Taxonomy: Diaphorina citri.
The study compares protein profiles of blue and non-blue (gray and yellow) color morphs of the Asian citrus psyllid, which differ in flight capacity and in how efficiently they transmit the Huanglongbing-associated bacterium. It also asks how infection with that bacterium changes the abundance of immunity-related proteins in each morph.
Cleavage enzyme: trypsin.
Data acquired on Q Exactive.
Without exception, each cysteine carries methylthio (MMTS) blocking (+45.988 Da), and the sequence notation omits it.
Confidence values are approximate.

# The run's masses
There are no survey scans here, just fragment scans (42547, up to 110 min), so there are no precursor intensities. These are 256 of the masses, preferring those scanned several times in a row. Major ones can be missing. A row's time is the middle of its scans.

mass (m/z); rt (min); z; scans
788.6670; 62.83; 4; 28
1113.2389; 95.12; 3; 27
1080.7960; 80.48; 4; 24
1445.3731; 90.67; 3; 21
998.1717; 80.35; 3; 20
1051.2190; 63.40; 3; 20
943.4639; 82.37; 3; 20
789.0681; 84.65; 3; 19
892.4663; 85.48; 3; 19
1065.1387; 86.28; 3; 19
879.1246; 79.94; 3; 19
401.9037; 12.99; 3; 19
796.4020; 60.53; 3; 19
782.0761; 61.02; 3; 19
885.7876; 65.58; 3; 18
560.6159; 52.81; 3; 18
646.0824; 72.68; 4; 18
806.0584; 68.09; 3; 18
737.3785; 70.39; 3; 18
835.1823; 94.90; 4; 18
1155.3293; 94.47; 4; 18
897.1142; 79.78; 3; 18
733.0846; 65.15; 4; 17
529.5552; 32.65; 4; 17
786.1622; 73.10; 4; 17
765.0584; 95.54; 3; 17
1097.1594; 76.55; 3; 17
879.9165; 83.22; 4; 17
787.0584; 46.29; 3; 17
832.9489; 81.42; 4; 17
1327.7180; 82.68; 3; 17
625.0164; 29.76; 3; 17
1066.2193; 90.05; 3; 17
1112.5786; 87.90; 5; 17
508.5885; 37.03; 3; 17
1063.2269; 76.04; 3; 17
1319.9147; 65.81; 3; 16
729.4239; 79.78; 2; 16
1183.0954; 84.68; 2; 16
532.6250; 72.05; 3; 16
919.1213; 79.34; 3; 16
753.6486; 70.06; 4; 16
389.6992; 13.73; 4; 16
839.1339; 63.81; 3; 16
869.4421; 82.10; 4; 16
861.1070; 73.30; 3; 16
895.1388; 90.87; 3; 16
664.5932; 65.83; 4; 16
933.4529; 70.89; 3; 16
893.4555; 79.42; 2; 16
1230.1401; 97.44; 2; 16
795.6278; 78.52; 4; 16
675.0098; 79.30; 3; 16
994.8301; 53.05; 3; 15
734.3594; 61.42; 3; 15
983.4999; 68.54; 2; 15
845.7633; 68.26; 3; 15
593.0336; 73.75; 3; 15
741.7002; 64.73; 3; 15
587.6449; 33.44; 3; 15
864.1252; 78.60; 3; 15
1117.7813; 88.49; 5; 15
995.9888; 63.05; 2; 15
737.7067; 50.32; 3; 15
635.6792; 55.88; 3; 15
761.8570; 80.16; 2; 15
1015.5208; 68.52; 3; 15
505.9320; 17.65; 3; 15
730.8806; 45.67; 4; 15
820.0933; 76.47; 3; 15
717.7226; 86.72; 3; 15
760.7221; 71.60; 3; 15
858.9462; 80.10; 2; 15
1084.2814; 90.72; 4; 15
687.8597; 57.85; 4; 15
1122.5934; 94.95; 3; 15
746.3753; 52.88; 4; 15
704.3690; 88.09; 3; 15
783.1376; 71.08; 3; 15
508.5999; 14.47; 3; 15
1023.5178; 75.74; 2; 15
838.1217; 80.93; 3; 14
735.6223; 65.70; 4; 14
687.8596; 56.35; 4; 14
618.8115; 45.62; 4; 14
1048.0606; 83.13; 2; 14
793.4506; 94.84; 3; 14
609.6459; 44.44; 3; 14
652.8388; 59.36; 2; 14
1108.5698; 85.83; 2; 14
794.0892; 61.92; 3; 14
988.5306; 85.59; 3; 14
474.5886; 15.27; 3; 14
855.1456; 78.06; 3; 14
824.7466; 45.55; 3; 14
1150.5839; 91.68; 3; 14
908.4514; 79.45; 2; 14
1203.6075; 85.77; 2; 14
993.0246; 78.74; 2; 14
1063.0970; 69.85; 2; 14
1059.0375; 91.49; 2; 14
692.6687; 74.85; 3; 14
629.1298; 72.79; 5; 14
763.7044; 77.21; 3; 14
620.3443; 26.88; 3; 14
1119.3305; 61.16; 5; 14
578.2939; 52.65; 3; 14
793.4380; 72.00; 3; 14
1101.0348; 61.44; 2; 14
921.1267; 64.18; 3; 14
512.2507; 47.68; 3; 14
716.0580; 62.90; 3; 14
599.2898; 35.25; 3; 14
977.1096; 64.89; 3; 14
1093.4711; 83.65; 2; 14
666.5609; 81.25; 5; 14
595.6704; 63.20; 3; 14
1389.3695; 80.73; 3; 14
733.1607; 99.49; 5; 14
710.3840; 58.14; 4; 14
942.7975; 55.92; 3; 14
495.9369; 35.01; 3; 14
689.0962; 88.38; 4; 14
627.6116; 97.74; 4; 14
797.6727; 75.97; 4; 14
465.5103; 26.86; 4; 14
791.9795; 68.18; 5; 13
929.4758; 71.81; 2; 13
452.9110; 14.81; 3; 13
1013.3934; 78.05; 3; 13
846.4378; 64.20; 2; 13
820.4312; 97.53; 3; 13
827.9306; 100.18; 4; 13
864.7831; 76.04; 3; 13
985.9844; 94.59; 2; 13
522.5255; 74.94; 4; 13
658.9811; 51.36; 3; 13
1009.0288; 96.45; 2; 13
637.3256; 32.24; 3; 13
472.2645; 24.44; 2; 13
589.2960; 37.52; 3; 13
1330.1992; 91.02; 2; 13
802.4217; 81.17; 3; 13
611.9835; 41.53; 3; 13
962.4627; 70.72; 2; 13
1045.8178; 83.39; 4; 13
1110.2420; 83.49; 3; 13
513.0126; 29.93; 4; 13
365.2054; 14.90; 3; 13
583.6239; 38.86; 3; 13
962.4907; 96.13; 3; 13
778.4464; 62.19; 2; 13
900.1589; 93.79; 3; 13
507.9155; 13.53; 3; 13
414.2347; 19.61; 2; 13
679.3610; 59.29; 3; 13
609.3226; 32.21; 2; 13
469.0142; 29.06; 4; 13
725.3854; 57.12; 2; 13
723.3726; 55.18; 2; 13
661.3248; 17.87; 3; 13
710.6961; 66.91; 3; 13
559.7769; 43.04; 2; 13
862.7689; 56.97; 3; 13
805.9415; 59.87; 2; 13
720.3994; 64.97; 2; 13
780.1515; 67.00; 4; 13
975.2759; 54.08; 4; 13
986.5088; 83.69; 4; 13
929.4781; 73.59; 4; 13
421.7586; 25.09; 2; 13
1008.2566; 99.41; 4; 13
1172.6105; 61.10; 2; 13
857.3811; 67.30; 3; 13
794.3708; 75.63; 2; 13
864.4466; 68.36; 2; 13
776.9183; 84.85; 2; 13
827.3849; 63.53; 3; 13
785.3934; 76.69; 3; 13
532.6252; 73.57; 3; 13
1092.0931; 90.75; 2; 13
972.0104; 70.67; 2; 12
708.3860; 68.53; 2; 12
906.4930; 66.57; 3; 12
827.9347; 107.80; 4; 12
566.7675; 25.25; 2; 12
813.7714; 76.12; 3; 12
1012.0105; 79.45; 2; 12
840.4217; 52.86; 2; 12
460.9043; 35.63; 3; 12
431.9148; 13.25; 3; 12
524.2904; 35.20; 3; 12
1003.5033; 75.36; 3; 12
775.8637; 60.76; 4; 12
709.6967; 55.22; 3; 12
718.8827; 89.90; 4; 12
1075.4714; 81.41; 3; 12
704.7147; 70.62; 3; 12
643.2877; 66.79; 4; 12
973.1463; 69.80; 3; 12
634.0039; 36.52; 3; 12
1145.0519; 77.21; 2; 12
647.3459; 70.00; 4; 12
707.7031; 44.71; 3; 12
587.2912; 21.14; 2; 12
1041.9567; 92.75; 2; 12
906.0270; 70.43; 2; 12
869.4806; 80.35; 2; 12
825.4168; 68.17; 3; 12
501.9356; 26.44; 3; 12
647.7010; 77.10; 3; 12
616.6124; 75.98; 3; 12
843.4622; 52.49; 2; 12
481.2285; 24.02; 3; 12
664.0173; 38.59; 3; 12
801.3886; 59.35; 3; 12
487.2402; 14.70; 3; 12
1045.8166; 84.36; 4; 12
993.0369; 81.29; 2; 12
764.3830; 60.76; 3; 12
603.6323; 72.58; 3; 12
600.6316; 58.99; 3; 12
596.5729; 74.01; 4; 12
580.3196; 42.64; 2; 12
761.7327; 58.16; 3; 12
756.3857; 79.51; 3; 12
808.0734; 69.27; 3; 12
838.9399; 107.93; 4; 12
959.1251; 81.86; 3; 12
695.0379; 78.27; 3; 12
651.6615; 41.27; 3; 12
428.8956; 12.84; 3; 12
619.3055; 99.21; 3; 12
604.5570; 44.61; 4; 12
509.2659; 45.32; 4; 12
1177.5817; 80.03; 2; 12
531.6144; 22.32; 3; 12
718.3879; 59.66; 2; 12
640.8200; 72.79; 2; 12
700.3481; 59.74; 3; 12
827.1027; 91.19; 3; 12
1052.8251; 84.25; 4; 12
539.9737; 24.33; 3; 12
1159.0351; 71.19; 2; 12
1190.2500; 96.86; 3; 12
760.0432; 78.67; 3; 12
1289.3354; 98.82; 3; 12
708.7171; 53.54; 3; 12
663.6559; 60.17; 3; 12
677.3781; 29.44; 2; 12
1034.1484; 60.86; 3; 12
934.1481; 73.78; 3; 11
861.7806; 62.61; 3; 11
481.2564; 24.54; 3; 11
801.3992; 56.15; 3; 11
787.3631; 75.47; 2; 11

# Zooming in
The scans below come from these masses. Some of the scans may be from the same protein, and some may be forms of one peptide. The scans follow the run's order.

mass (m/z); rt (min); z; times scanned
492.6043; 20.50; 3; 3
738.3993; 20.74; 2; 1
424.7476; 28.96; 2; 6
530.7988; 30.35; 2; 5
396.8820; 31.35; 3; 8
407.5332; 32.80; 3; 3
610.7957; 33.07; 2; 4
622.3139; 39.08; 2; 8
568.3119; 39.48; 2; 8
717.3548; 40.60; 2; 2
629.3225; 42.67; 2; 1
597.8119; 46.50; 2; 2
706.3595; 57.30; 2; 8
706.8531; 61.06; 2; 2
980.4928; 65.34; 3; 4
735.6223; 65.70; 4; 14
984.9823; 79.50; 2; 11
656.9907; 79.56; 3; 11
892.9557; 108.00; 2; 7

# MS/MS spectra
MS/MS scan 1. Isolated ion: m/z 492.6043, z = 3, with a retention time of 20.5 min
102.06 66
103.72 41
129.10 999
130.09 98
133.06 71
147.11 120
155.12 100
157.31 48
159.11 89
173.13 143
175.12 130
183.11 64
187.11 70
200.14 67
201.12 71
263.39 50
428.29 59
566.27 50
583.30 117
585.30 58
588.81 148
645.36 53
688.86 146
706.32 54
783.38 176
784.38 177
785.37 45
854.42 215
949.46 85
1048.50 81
Candidates:
  VSLKVDKEDDSLK - confident
Protein: LOW QUALITY PROTEIN: apolipophorins-like (LOC103505251, A0A3Q0IJI9)
Fragment matches:
147.11	y1
706.32	y6
949.46	y8
1048.50	y9
588.81	y10++
645.36	y11++
688.86	y12++
187.11	b2
428.29	b4
129.10	y1-H2O
130.09	y1-NH3
159.11	a2
102.06	immonium E

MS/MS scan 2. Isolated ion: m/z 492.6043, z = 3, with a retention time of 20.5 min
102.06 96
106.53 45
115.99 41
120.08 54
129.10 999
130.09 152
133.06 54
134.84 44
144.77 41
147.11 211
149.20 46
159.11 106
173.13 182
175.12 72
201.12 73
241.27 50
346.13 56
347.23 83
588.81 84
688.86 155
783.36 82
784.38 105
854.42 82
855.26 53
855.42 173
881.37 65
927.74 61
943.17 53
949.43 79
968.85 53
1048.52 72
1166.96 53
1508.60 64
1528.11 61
The same precursor as scan 1 and at about the same time. Recurring here: scan 1's y1, y9, y10++ and y12++.
Candidates:
  VSLKVDKEDDSLK - confident
Protein: LOW QUALITY PROTEIN: apolipophorins-like (LOC103505251, A0A3Q0IJI9)
Fragment matches:
147.11	y1
347.23	y3
1048.52	y9
588.81	y10++
688.86	y12++
129.10	y1-H2O
130.09	y1-NH3
159.11	a2
102.06	immonium E

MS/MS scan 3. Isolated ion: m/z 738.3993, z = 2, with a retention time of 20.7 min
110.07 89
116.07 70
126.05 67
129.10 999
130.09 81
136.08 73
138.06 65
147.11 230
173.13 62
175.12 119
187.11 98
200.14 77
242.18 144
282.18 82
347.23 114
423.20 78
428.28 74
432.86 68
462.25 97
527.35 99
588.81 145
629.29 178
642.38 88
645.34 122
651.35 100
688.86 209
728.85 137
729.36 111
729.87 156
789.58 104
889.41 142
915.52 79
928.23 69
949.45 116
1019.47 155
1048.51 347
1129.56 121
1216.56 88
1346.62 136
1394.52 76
The same neutral mass as scan 1, at another charge and at about the same time. The peaks in common include scan 1's b2, b4, y1, y8, y9, y10++, y11++ and y12++.
Candidates:
  VSLKVDKEDDSLK - confident
Protein: LOW QUALITY PROTEIN: apolipophorins-like (LOC103505251, A0A3Q0IJI9)
Fragment matches:
147.11	y1
347.23	y3
462.25	y4
949.45	y8
1048.51	y9
588.81	y10++
645.34	y11++
688.86	y12++
187.11	b2
428.28	b4
527.35	b5
642.38	b6
1129.56	b10
129.10	y1-H2O
130.09	y1-NH3
242.18	y2-H2O
282.18	b3-H2O

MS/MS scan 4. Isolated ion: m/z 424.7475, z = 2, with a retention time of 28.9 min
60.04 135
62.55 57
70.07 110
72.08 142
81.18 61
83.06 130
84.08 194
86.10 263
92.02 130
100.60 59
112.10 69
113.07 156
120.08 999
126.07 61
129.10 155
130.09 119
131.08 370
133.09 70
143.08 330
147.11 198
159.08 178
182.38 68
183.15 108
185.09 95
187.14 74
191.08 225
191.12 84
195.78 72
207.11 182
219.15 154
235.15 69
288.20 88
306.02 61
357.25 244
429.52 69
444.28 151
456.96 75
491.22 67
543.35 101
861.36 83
Candidates:
  ASFVSPIK - confident
Protein: LOW QUALITY PROTEIN: apolipophorins-like (LOC103505251, A0A3Q0IJI9)
Fragment matches:
147.11	y1
357.25	y3
444.28	y4
543.35	y5
159.08	b2
129.10	y1-H2O
130.09	y1-NH3
131.08	a2
185.09	internal SP
60.04	immonium S
70.07	immonium P
72.08	immonium V
84.08	immonium K-NH3
86.10	immonium L/I
120.08	immonium F

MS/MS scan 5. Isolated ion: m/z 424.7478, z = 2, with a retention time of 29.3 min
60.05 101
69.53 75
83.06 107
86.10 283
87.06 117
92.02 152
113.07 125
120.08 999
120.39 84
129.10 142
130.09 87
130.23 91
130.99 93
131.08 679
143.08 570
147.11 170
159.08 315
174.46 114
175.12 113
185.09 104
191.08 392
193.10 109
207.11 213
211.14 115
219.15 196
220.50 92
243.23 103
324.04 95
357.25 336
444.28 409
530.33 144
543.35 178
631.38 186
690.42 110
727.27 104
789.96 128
Same precursor as scan 4 and at about the same time. Shared peaks include that scan's b2, y1, y3, y4 and y5.
Candidates:
  ASFVSPIK - confident
Protein: LOW QUALITY PROTEIN: apolipophorins-like (LOC103505251, A0A3Q0IJI9)
Fragment matches:
147.11	y1
357.25	y3
444.28	y4
543.35	y5
690.42	y6
159.08	b2
129.10	y1-H2O
130.09	y1-NH3
131.08	a2
185.09	internal SP
211.14	internal PI
60.05	immonium S
86.10	immonium L/I
120.08	immonium F

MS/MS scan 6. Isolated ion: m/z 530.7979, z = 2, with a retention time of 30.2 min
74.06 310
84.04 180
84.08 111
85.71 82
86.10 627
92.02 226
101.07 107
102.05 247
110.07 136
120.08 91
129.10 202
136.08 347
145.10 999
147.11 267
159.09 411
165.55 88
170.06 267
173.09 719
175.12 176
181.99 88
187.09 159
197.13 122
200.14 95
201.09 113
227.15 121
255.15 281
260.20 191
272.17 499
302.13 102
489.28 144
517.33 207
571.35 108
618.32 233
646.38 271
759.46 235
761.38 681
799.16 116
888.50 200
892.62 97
Candidates:
  TAELEGSIIK - confident
Protein: LOW QUALITY PROTEIN: apolipophorins-like (LOC103505251, A0A3Q0IJI9)
Fragment matches:
147.11	y1
260.20	y2
517.33	y5
646.38	y6
759.46	y7
888.50	y8
173.09	b2
302.13	b3
129.10	y1-H2O
74.06	a1
145.10	a2
201.09	internal AE
84.04	immonium E-H2O
84.08	immonium K-NH3
86.10	immonium L/I
102.05	immonium E

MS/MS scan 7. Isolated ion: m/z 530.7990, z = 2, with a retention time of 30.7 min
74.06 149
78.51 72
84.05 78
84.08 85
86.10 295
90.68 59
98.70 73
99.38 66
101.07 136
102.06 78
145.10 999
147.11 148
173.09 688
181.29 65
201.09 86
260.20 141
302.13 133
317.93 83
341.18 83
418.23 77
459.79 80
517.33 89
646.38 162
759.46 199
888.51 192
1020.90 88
Same precursor as scan 6. The peaks in common include scan 6's b2, b3, y1, y2, y5, y6, y7 and y8.
Candidates:
  TAELEGSIIK - confident
Protein: LOW QUALITY PROTEIN: apolipophorins-like (LOC103505251, A0A3Q0IJI9)
Fragment matches:
147.11	y1
260.20	y2
517.33	y5
646.38	y6
759.46	y7
888.51	y8
173.09	b2
302.13	b3
74.06	a1
145.10	a2
201.09	internal AE
84.05	immonium E-H2O
84.08	immonium K-NH3
86.10	immonium L/I
102.06	immonium E

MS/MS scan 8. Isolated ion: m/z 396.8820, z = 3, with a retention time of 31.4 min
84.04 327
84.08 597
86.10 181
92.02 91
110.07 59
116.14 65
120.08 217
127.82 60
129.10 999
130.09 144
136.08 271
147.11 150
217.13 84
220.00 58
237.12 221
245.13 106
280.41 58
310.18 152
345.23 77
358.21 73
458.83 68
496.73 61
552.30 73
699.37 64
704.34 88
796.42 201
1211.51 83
Candidates:
  TYKPFLEYK - confident
Protein: LOW QUALITY PROTEIN: apolipophorins-like (LOC103505251, A0A3Q0IJI9)
Fragment matches:
147.11	y1
310.18	y2
699.37	y5
796.42	y6
129.10	y1-H2O
130.09	y1-NH3
237.12	a2
358.21	internal PFL
84.04	immonium E-H2O
84.08	immonium K-NH3
86.10	immonium L/I
120.08	immonium F
136.08	immonium Y

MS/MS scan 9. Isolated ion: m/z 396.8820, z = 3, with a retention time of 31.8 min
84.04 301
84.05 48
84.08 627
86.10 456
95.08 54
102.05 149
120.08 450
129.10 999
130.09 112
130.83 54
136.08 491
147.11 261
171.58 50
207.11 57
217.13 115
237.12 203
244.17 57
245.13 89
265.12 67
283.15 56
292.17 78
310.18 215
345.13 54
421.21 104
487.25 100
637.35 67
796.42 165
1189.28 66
Same precursor as scan 8 and at about the same time. Shared peaks include scan 8's y1, y2 and y6.
Candidates:
  TYKPFLEYK - confident
Protein: LOW QUALITY PROTEIN: apolipophorins-like (LOC103505251, A0A3Q0IJI9)
Fragment matches:
147.11	y1
310.18	y2
796.42	y6
265.12	b2
637.35	b5
129.10	y1-H2O
130.09	y1-NH3
292.17	y2-H2O
421.21	y3-H2O
237.12	a2
217.13	internal PF-CO
245.13	internal PF
487.25	internal PFLE
84.04	immonium E-H2O
84.08	immonium K-NH3
86.10	immonium L/I
102.05	immonium E
120.08	immonium F
136.08	immonium Y

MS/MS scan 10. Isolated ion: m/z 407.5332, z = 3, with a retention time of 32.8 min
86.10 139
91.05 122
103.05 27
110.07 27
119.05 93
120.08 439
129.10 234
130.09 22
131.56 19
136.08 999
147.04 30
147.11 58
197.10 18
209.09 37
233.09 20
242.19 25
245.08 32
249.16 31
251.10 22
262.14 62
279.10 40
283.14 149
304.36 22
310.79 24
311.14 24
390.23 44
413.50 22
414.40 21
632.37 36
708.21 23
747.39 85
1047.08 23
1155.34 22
Candidates:
  YFYDELKDK - confident
Protein: LOW QUALITY PROTEIN: apolipophorins-like (LOC103505251, A0A3Q0IJI9)
Fragment matches:
147.11	y1
262.14	y2
390.23	y3
632.37	y5
747.39	y6
311.14	b2
129.10	y1-H2O
130.09	y1-NH3
283.14	a2
242.19	internal LK
245.08	internal DE
251.10	internal YD-CO
279.10	internal YD
86.10	immonium L/I
120.08	immonium F
136.08	immonium Y

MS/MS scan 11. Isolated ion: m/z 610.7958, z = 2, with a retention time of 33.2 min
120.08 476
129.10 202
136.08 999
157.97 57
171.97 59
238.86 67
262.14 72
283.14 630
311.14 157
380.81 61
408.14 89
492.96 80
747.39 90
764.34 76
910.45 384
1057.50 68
The same neutral mass as scan 10, at another charge and at about the same time. Shared peaks include scan 10's b2, y2 and y6.
Candidates:
  YFYDELKDK - confident
Protein: LOW QUALITY PROTEIN: apolipophorins-like (LOC103505251, A0A3Q0IJI9)
Fragment matches:
262.14	y2
747.39	y6
910.45	y7
1057.50	y8
311.14	b2
129.10	y1-H2O
283.14	a2
408.14	internal YDE
120.08	immonium F
136.08	immonium Y

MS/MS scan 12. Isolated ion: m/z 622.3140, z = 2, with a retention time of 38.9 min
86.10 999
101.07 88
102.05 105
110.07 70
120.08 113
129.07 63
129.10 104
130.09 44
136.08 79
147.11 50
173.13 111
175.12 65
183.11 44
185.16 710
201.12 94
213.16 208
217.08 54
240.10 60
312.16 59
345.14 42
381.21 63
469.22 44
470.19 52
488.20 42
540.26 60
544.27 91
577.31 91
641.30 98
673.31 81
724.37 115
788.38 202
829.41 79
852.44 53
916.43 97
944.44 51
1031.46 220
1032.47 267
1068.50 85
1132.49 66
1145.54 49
Candidates:
  VLSDGVEYSFK - confident
Protein: LOW QUALITY PROTEIN: apolipophorins-like (LOC103505251, A0A3Q0IJI9)
Fragment matches:
147.11	y1
381.21	y3
544.27	y4
673.31	y5
829.41	y7
944.44	y8
1031.46	y9
213.16	b2
129.10	y1-H2O
130.09	y1-NH3
185.16	a2
173.13	internal LS-CO
183.11	internal LS-H2O
201.12	internal LS
86.10	immonium L/I
102.05	immonium E
120.08	immonium F
136.08	immonium Y
1032.47	y9 iso1

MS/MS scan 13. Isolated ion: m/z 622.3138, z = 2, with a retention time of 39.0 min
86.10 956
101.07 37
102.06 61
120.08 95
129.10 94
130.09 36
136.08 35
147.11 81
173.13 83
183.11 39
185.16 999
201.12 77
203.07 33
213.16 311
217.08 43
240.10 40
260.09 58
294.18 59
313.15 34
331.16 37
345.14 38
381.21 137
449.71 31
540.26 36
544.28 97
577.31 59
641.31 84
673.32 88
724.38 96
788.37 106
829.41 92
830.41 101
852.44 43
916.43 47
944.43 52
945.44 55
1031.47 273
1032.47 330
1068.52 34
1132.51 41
Same precursor as scan 12 and at about the same time. The peaks in common include that scan's b2, y1, y3, y4, y5, y7, y8 and y9.
Candidates:
  VLSDGVEYSFK - confident
Protein: LOW QUALITY PROTEIN: apolipophorins-like (LOC103505251, A0A3Q0IJI9)
Fragment matches:
147.11	y1
294.18	y2
381.21	y3
544.28	y4
673.32	y5
829.41	y7
944.43	y8
1031.47	y9
213.16	b2
129.10	y1-H2O
130.09	y1-NH3
185.16	a2
173.13	internal LS-CO
183.11	internal LS-H2O
201.12	internal LS
203.07	internal SD
260.09	internal SDG
86.10	immonium L/I
102.06	immonium E
120.08	immonium F
136.08	immonium Y
945.44	y8 iso1
1032.47	y9 iso1

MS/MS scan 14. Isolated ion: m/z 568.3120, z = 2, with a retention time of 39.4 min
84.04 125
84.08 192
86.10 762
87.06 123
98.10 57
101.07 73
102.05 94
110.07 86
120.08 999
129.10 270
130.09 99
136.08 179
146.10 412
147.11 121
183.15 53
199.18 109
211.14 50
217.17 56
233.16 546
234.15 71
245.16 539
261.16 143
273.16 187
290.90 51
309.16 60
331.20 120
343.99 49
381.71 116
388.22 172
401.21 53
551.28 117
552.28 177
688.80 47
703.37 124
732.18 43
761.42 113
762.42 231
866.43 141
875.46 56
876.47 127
Candidates:
  FLNPIYGPSK - confident
Protein: LOW QUALITY PROTEIN: apolipophorins-like (LOC103505251, A0A3Q0IJI9)
Fragment matches:
147.11	y1
234.15	y2
331.20	y3
388.22	y4
551.28	y5
761.42	y7
875.46	y8
261.16	b2
129.10	y1-H2O
130.09	y1-NH3
233.16	a2
183.15	internal PI-CO
211.14	internal PI
84.08	immonium K-NH3
86.10	immonium L/I
87.06	immonium N
120.08	immonium F
136.08	immonium Y

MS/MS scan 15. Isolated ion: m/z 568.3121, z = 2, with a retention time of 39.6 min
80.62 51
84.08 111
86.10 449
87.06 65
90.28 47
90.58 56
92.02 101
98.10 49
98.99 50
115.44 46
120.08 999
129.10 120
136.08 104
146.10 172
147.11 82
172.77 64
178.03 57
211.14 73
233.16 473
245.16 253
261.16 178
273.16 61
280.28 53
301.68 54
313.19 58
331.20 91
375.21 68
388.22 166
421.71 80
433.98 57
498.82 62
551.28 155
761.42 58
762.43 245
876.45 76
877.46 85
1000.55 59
The same precursor as scan 14 and at about the same time. Recurring here: scan 14's b2, y1, y3, y4, y5 and y7.
Candidates:
  FLNPIYGPSK - confident
Protein: LOW QUALITY PROTEIN: apolipophorins-like (LOC103505251, A0A3Q0IJI9)
Fragment matches:
147.11	y1
331.20	y3
388.22	y4
551.28	y5
761.42	y7
261.16	b2
375.21	b3
129.10	y1-H2O
313.19	y3-H2O
233.16	a2
211.14	internal PI
84.08	immonium K-NH3
86.10	immonium L/I
87.06	immonium N
120.08	immonium F
136.08	immonium Y

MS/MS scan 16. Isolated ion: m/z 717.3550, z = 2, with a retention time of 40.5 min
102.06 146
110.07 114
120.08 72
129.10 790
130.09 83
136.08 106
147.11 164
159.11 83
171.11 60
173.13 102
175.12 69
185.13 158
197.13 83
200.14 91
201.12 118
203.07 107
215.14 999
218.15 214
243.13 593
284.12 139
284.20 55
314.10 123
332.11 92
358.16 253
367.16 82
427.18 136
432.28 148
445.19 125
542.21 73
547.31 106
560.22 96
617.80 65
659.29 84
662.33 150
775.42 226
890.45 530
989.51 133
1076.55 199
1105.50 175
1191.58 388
Candidates:
  LEDSVDLDDTIAK - confident
Protein: LOW QUALITY PROTEIN: apolipophorins-like (LOC103505251, A0A3Q0IJI9)
Fragment matches:
147.11	y1
218.15	y2
432.28	y4
547.31	y5
662.33	y6
775.42	y7
890.45	y8
989.51	y9
1076.55	y10
1191.58	y11
243.13	b2
358.16	b3
445.19	b4
659.29	b6
129.10	y1-H2O
130.09	y1-NH3
200.14	y2-H2O
201.12	y2-NH3
427.18	b4-H2O
215.14	a2
185.13	internal IA
203.07	internal DS
314.10	internal EDS-H2O
332.11	internal EDS
102.06	immonium E

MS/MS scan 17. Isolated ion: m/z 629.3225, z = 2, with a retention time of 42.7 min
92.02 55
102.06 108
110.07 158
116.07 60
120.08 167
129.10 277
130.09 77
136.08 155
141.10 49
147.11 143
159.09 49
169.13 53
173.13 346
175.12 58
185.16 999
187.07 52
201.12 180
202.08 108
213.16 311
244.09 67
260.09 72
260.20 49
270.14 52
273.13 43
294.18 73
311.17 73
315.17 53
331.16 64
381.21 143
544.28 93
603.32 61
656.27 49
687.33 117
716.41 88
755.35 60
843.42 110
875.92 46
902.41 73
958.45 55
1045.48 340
Compared with scan 12, the neutral mass is about 14.02 Da heavier. Recurring here: that scan's b2, y1, y3 and y4. Moved by the same mass: scan 12's y5 to 687.33, y7 to 843.42, y8 to 958.45, y9 to 1045.48.
Candidates:
  VLSDGVE[Methyl]YSFK - fairly confident
Protein: LOW QUALITY PROTEIN: apolipophorins-like (LOC103505251, A0A3Q0IJI9)
Fragment matches:
147.11	y1
294.18	y2
381.21	y3
544.28	y4
687.33	y5
843.42	y7
958.45	y8
1045.48	y9
213.16	b2
129.10	y1-H2O
130.09	y1-NH3
185.16	a2
173.13	internal LS-CO
201.12	internal LS
260.09	internal SDG
120.08	immonium F
136.08	immonium Y

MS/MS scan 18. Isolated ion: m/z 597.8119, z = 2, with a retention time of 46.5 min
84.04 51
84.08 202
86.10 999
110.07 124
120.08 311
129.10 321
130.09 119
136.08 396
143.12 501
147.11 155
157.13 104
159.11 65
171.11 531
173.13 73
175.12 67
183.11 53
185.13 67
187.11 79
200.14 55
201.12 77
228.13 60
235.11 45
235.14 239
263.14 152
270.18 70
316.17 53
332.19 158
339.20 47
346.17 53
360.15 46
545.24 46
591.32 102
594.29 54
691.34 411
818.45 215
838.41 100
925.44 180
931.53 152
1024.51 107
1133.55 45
Candidates:
  AVVSFPFDGQK - confident
Protein: LOW QUALITY PROTEIN: apolipophorins-like (LOC103505251, A0A3Q0IJI9)
Fragment matches:
147.11	y1
332.19	y3
594.29	y5
691.34	y6
346.17	y6++
838.41	y7
925.44	y8
1024.51	y9
171.11	b2
270.18	b3
129.10	y1-H2O
130.09	y1-NH3
339.20	b4-H2O
143.12	a2
159.11	internal VS-CO
187.11	internal VS
235.11	internal SF
360.15	internal PFD
545.24	internal PFDGQ
84.04	immonium Q-NH3
84.08	immonium K-NH3
120.08	immonium F

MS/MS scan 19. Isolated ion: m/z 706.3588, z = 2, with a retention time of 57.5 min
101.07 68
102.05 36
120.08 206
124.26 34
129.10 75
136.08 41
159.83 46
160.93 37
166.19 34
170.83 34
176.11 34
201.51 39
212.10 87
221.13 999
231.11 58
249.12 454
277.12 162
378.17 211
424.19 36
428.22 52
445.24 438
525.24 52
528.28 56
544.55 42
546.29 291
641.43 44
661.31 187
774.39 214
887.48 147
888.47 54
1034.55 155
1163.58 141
Candidates:
  TFEFLLDTPNSK - confident
Protein: LOW QUALITY PROTEIN: apolipophorins-like (LOC103505251, A0A3Q0IJI9)
Fragment matches:
445.24	y4
546.29	y5
661.31	y6
774.39	y7
887.48	y8
1034.55	y9
1163.58	y10
249.12	b2
378.17	b3
129.10	y1-H2O
428.22	y4-NH3
528.28	y5-H2O
231.11	b2-H2O
221.13	a2
212.10	internal PN
277.12	internal FE
102.05	immonium E
120.08	immonium F

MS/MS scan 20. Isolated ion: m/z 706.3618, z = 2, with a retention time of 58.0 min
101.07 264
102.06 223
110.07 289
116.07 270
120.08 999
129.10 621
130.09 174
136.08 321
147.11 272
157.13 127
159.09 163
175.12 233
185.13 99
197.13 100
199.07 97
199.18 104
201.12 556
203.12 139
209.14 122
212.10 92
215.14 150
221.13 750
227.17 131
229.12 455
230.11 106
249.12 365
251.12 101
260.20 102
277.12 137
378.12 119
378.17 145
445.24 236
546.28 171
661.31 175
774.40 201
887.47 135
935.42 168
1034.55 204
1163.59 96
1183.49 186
Same precursor as scan 19. The peaks in common include that scan's b2, b3, y4, y5, y6, y7, y9 and y10.
Candidates:
  TFEFLLDTPNSK - confident
Protein: LOW QUALITY PROTEIN: apolipophorins-like (LOC103505251, A0A3Q0IJI9)
Fragment matches:
147.11	y1
445.24	y4
546.28	y5
661.31	y6
774.40	y7
1034.55	y9
1163.59	y10
249.12	b2
378.17	b3
129.10	y1-H2O
130.09	y1-NH3
221.13	a2
199.18	internal LL-CO
201.12	internal LD-CO
212.10	internal PN
227.17	internal LL
229.12	internal LD
277.12	internal FE
102.06	immonium E
120.08	immonium F

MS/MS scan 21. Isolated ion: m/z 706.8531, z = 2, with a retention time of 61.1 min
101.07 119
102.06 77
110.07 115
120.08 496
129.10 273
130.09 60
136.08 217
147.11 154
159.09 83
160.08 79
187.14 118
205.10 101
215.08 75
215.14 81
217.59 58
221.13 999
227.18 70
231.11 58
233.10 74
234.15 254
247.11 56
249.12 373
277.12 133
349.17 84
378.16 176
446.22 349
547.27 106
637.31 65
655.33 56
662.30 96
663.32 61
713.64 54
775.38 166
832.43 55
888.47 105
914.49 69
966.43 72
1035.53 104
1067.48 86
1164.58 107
Relative to scan 20, the neutral mass is about 0.98 Da heavier. Recurring here: that scan's b2, b3 and y1. Moved by the same mass: scan 20's y4 to 446.22, y5 to 547.27, y6 to 662.30, y7 to 775.38, y9 to 1035.53.
Candidates:
  TFEFLLDTPN[Deamidated]SK - confident
Protein: LOW QUALITY PROTEIN: apolipophorins-like (LOC103505251, A0A3Q0IJI9)
Fragment matches:
147.11	y1
234.15	y2
349.17	y3
446.22	y4
547.27	y5
662.30	y6
775.38	y7
888.47	y8
1035.53	y9
1164.58	y10
249.12	b2
378.16	b3
129.10	y1-H2O
130.09	y1-NH3
231.11	b2-H2O
221.13	a2
227.18	internal LL
277.12	internal FE
102.06	immonium E
120.08	immonium F

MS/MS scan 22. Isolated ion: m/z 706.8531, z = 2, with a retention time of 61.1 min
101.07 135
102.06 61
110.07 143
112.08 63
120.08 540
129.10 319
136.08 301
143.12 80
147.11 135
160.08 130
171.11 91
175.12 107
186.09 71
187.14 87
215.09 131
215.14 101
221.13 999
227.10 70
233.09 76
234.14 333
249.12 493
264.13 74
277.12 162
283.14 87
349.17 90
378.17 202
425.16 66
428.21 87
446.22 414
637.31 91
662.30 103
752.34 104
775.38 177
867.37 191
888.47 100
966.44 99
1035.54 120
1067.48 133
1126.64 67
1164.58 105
Same precursor as scan 21 and at about the same time. Shared peaks include scan 21's y2, y3, y4, y6, y7, y8, y9 and y10.
Candidates:
  TFEFLLDTPN[Deamidated]SK - confident
Protein: LOW QUALITY PROTEIN: apolipophorins-like (LOC103505251, A0A3Q0IJI9)
Fragment matches:
147.11	y1
234.14	y2
349.17	y3
446.22	y4
662.30	y6
775.38	y7
888.47	y8
1035.54	y9
1164.58	y10
249.12	b2
378.17	b3
129.10	y1-H2O
428.21	y4-H2O
221.13	a2
277.12	internal FE
102.06	immonium E
120.08	immonium F

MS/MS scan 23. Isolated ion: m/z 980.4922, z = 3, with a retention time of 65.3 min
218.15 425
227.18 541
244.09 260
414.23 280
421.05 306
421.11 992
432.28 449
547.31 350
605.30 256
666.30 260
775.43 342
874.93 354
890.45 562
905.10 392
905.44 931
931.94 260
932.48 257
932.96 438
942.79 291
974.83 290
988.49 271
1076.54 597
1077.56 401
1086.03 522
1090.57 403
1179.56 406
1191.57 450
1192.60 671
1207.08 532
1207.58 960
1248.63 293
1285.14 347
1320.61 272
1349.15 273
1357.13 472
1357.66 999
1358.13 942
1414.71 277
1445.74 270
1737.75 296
Relative to scan 16, this peptide measures about 1505.76 Da heavier. The peaks in common include that scan's y2, y4, y5, y7, y8, y10 and y11.
Candidates:
  ILGSGVGWGHIN[Deamidated]GEKLEDSVDLDDTIAK - fairly confident
Protein: LOW QUALITY PROTEIN: apolipophorins-like (LOC103505251, A0A3Q0IJI9)
Fragment matches:
218.15	y2
432.28	y4
547.31	y5
775.43	y7
890.45	y8
1076.54	y10
1191.57	y11
1320.61	y12
931.94	y17++
988.49	y18++
1207.08	y22++
1285.14	y24++
1357.13	y26++
905.10	y26+++
942.79	y27+++
227.18	b2
1192.60	b12
932.48	b18++
974.83	p-NH3+++
905.44	y26+++ iso1
1207.58	y22++ iso1

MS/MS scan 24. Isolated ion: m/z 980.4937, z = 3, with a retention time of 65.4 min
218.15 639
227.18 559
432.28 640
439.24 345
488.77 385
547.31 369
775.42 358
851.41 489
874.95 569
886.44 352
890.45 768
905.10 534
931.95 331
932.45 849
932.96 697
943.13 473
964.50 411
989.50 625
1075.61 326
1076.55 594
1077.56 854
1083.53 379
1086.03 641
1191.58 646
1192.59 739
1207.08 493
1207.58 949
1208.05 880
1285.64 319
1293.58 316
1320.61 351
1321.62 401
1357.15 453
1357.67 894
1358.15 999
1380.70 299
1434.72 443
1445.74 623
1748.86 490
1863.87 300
Same precursor as scan 23 and at about the same time. Recurring here: scan 23's y8, y10, y11, y12, y17++, y22++, y26++ and y26+++.
Candidates:
  ILGSGVGWGHIN[Deamidated]GEKLEDSVDLDDTIAK - fairly confident
Protein: LOW QUALITY PROTEIN: apolipophorins-like (LOC103505251, A0A3Q0IJI9)
Fragment matches:
218.15	y2
432.28	y4
547.31	y5
775.42	y7
890.45	y8
989.50	y9
1076.55	y10
1191.58	y11
1320.61	y12
931.95	y17++
1207.08	y22++
1357.15	y26++
905.10	y26+++
227.18	b2
964.50	b10
874.95	b17++
1192.59	y11 iso1
1207.58	y22++ iso1
1321.62	y12 iso1

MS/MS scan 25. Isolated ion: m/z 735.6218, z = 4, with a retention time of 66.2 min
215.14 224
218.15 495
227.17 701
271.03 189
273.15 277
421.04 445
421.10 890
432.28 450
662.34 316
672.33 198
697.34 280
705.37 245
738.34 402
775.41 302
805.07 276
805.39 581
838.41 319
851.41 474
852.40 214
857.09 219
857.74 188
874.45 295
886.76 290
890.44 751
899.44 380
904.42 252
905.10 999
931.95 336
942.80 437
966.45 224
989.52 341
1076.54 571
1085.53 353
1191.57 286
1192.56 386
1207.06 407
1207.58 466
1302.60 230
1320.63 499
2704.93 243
The same neutral mass as scan 24, in a different charge state. Recurring here: scan 24's y7, y8, y9, y10, y11, y12, y17++ and y26+++.
Candidates:
  ILGSGVGWGHIN[Deamidated]GEKLEDSVDLDDTIAK - fairly confident
Protein: LOW QUALITY PROTEIN: apolipophorins-like (LOC103505251, A0A3Q0IJI9)
Fragment matches:
218.15	y2
432.28	y4
662.34	y6
775.41	y7
890.44	y8
989.52	y9
1076.54	y10
1191.57	y11
1320.63	y12
874.45	y16++
931.95	y17++
1085.53	y20++
805.07	y22+++
857.09	y24+++
905.10	y26+++
942.80	y27+++
227.17	b2
1302.60	y12-H2O
215.14	internal TI
1192.56	y11 iso1

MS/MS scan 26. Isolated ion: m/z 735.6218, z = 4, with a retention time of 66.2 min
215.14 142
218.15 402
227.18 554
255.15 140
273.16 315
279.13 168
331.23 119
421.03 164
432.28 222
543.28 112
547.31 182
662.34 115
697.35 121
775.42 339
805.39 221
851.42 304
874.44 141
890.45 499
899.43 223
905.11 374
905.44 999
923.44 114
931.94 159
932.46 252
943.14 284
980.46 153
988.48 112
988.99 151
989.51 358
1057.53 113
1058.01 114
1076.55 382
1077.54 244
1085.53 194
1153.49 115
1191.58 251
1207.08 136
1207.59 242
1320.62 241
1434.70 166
The same precursor as scan 25 and at about the same time. The peaks in common include that scan's y9, y10, y11, y12, y16++, y17++, y20++ and y26+++.
Candidates:
  ILGSGVGWGHIN[Deamidated]GEKLEDSVDLDDTIAK - confident
Protein: LOW QUALITY PROTEIN: apolipophorins-like (LOC103505251, A0A3Q0IJI9)
Fragment matches:
218.15	y2
331.23	y3
432.28	y4
547.31	y5
662.34	y6
775.42	y7
890.45	y8
989.51	y9
1076.55	y10
1191.58	y11
1320.62	y12
874.44	y16++
931.94	y17++
988.48	y18++
1085.53	y20++
1207.08	y22++
905.11	y26+++
227.18	b2
932.46	b18++
923.44	b18-H2O++
215.14	internal TI
988.99	y18++ iso1
1207.59	y22++ iso1

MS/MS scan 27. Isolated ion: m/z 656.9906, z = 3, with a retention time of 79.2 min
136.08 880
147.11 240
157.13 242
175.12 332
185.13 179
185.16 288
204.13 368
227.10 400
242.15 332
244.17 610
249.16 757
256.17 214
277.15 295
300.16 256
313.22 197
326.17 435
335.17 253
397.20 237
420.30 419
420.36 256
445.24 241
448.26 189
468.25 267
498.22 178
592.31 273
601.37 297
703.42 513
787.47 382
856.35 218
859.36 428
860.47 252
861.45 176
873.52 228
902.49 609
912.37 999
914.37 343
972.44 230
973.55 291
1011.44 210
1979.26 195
Candidates:
  YLTPEVAALVGNCFSNPK - fairly confident
Protein: LOW QUALITY PROTEIN: apolipophorins-like (LOC103505251, A0A3Q0IJI9)
Fragment matches:
147.11	y1
244.17	y2
445.24	y4
592.31	y5
912.37	y8
1011.44	y9
277.15	b2
249.16	a2
242.15	internal VAA
256.17	internal AAL
300.16	internal EVA
326.17	internal PEV
468.25	internal PEVAA
136.08	immonium Y

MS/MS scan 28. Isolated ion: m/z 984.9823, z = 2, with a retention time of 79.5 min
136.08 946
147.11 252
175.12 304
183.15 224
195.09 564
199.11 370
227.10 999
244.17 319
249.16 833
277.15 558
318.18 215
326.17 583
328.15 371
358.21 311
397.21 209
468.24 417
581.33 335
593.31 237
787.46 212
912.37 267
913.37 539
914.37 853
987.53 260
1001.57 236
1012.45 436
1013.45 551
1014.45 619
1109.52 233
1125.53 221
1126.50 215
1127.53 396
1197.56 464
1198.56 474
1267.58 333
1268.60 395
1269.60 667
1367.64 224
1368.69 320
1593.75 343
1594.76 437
The same neutral mass as scan 27, at another charge and at about the same time. Shared peaks include scan 27's b2, y1, y2 and y8.
Candidates:
  YLTPEVAALVGNCFSNPK - fairly confident
Protein: LOW QUALITY PROTEIN: apolipophorins-like (LOC103505251, A0A3Q0IJI9)
Fragment matches:
147.11	y1
244.17	y2
358.21	y3
912.37	y8
277.15	b2
1593.75	b15-H2O
249.16	a2
326.17	internal PEV
328.15	internal TPE
397.21	internal PEVA
468.24	internal PEVAA
581.33	internal PEVAAL
136.08	immonium Y
1594.76	b15-H2O iso1

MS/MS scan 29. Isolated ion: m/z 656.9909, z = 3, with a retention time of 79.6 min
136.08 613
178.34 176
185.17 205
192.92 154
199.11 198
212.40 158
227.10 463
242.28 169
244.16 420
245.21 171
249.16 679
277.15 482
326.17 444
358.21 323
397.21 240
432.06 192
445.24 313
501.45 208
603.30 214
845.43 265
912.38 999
Same neutral mass as scan 28, in a different charge state and at about the same time. The peaks in common include that scan's b2, y2, y3 and y8.
Candidates:
  YLTPEVAALVGNCFSNPK - fairly confident
Protein: LOW QUALITY PROTEIN: apolipophorins-like (LOC103505251, A0A3Q0IJI9)
Fragment matches:
244.16	y2
358.21	y3
445.24	y4
912.38	y8
277.15	b2
845.43	b8
249.16	a2
199.11	internal TP
227.10	internal PE
326.17	internal PEV
397.21	internal PEVA
136.08	immonium Y

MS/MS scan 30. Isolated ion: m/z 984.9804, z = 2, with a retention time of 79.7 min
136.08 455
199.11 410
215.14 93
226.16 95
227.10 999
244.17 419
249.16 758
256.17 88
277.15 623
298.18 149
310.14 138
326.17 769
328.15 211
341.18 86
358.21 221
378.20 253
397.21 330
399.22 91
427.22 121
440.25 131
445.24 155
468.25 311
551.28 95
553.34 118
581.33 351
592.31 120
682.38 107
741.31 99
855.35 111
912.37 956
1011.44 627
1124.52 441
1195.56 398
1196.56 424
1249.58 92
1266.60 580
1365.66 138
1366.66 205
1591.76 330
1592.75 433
The same neutral mass as scan 27, in a different charge state and at about the same time. The peaks in common include that scan's b2, y2, y4, y5, y8 and y9.
Candidates:
  YLTPEVAALVGNCFSNPK - confident
Protein: LOW QUALITY PROTEIN: apolipophorins-like (LOC103505251, A0A3Q0IJI9)
Fragment matches:
244.17	y2
358.21	y3
445.24	y4
592.31	y5
741.31	y6
855.35	y7
912.37	y8
1011.44	y9
1124.52	y10
1195.56	y11
1266.60	y12
1365.66	y13
1591.76	y15
277.15	b2
378.20	b3
226.16	y2-H2O
341.18	y3-NH3
1249.58	y12-NH3
249.16	a2
199.11	internal TP
215.14	internal LT
227.10	internal PE
256.17	internal AAL
310.14	internal TPE-H2O
326.17	internal PEV
328.15	internal TPE
397.21	internal PEVA
427.22	internal TPEV
468.25	internal PEVAA
581.33	internal PEVAAL
136.08	immonium Y
1196.56	y11 iso1
1366.66	y13 iso1
1592.75	y15 iso1

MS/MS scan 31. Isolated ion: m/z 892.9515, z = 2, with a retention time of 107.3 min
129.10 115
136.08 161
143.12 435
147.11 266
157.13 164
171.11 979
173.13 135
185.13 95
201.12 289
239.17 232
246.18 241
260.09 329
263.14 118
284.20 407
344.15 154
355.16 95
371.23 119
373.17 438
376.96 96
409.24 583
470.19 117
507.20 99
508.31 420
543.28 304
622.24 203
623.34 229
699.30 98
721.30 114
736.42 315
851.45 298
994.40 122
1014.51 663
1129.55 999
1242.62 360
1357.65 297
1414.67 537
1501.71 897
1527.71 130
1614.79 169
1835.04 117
Candidates:
  VALSGDIDYDLDVYVK - confident
Protein: LOW QUALITY PROTEIN: apolipophorins-like (LOC103505251, A0A3Q0IJI9)
Fragment matches:
147.11	y1
246.18	y2
409.24	y3
508.31	y4
623.34	y5
736.42	y6
851.45	y7
1014.51	y8
1129.55	y9
1242.62	y10
1357.65	y11
1414.67	y12
1501.71	y13
1614.79	y14
171.11	b2
284.20	b3
371.23	b4
543.28	b6
129.10	y1-H2O
143.12	a2
157.13	internal AL-CO
173.13	internal LS-CO
185.13	internal AL
201.12	internal LS
260.09	internal SGD
263.14	internal VY
344.15	internal DID
373.17	internal LSGD
136.08	immonium Y

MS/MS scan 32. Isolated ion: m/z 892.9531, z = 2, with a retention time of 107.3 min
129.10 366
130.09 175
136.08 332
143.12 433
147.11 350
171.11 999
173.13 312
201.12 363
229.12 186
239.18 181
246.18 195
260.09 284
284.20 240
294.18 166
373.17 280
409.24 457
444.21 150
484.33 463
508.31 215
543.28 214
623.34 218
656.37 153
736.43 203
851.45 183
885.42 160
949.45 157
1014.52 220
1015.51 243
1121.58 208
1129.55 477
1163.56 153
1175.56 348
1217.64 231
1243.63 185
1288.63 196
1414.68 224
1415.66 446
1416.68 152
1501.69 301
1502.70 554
The same precursor as scan 31 and at about the same time. The peaks in common include that scan's y4, y5, y6, y7, y8, y9, y12 and y13.
Candidates:
  VALSGDIDYDLDVYVK - confident
Protein: LOW QUALITY PROTEIN: apolipophorins-like (LOC103505251, A0A3Q0IJI9)
Fragment matches:
147.11	y1
246.18	y2
409.24	y3
508.31	y4
623.34	y5
736.43	y6
851.45	y7
1014.52	y8
1129.55	y9
1414.68	y12
1501.69	y13
171.11	b2
284.20	b3
543.28	b6
129.10	y1-H2O
130.09	y1-NH3
143.12	a2
173.13	internal LS-CO
201.12	internal LS
229.12	internal DI
260.09	internal SGD
373.17	internal LSGD
136.08	immonium Y

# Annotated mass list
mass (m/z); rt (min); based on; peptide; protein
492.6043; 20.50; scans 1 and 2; VSLKVDKEDDSLK; LOW QUALITY PROTEIN: apolipophorins-like (A0A3Q0IJI9)
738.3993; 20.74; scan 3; VSLKVDKEDDSLK; LOW QUALITY PROTEIN: apolipophorins-like (A0A3Q0IJI9)
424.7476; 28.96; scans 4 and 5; ASFVSPIK; LOW QUALITY PROTEIN: apolipophorins-like (A0A3Q0IJI9)
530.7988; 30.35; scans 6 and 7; TAELEGSIIK; LOW QUALITY PROTEIN: apolipophorins-like (A0A3Q0IJI9)
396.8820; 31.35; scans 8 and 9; TYKPFLEYK; LOW QUALITY PROTEIN: apolipophorins-like (A0A3Q0IJI9)
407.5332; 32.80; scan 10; YFYDELKDK; LOW QUALITY PROTEIN: apolipophorins-like (A0A3Q0IJI9)
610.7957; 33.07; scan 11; YFYDELKDK; LOW QUALITY PROTEIN: apolipophorins-like (A0A3Q0IJI9)
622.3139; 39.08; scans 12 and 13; VLSDGVEYSFK; LOW QUALITY PROTEIN: apolipophorins-like (A0A3Q0IJI9)
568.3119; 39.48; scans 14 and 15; FLNPIYGPSK; LOW QUALITY PROTEIN: apolipophorins-like (A0A3Q0IJI9)
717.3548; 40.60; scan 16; LEDSVDLDDTIAK; LOW QUALITY PROTEIN: apolipophorins-like (A0A3Q0IJI9)
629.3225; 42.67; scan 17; VLSDGVE[Methyl]YSFK; LOW QUALITY PROTEIN: apolipophorins-like (A0A3Q0IJI9)
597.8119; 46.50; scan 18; AVVSFPFDGQK; LOW QUALITY PROTEIN: apolipophorins-like (A0A3Q0IJI9)
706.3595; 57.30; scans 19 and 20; TFEFLLDTPNSK; LOW QUALITY PROTEIN: apolipophorins-like (A0A3Q0IJI9)
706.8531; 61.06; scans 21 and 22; TFEFLLDTPN[Deamidated]SK; LOW QUALITY PROTEIN: apolipophorins-like (A0A3Q0IJI9)
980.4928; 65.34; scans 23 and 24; ILGSGVGWGHIN[Deamidated]GEKLEDSVDLDDTIAK; LOW QUALITY PROTEIN: apolipophorins-like (A0A3Q0IJI9)
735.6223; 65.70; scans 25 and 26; ILGSGVGWGHIN[Deamidated]GEKLEDSVDLDDTIAK; LOW QUALITY PROTEIN: apolipophorins-like (A0A3Q0IJI9)
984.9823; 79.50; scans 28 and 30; YLTPEVAALVGNCFSNPK; LOW QUALITY PROTEIN: apolipophorins-like (A0A3Q0IJI9)
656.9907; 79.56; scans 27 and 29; YLTPEVAALVGNCFSNPK; LOW QUALITY PROTEIN: apolipophorins-like (A0A3Q0IJI9)
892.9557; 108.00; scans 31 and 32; VALSGDIDYDLDVYVK; LOW QUALITY PROTEIN: apolipophorins-like (A0A3Q0IJI9)

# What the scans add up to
- Scans 1, 2, 3, 4, 5, 6, 7, 8, 9, 10, 11, 12, 13, 14, 15, 16, 17, 18, 19, 20, 21, 22, 23, 24, 25, 26, 27, 28, 29, 30, 31 and 32: 13 peptides of LOW QUALITY PROTEIN: apolipophorins-like (LOC103505251, A0A3Q0IJI9). These scans cover residues 388-396, 470-487, 547-580, 609-620, 642-659, 670-680, 693-701 and 734-777 of its 3116 residues.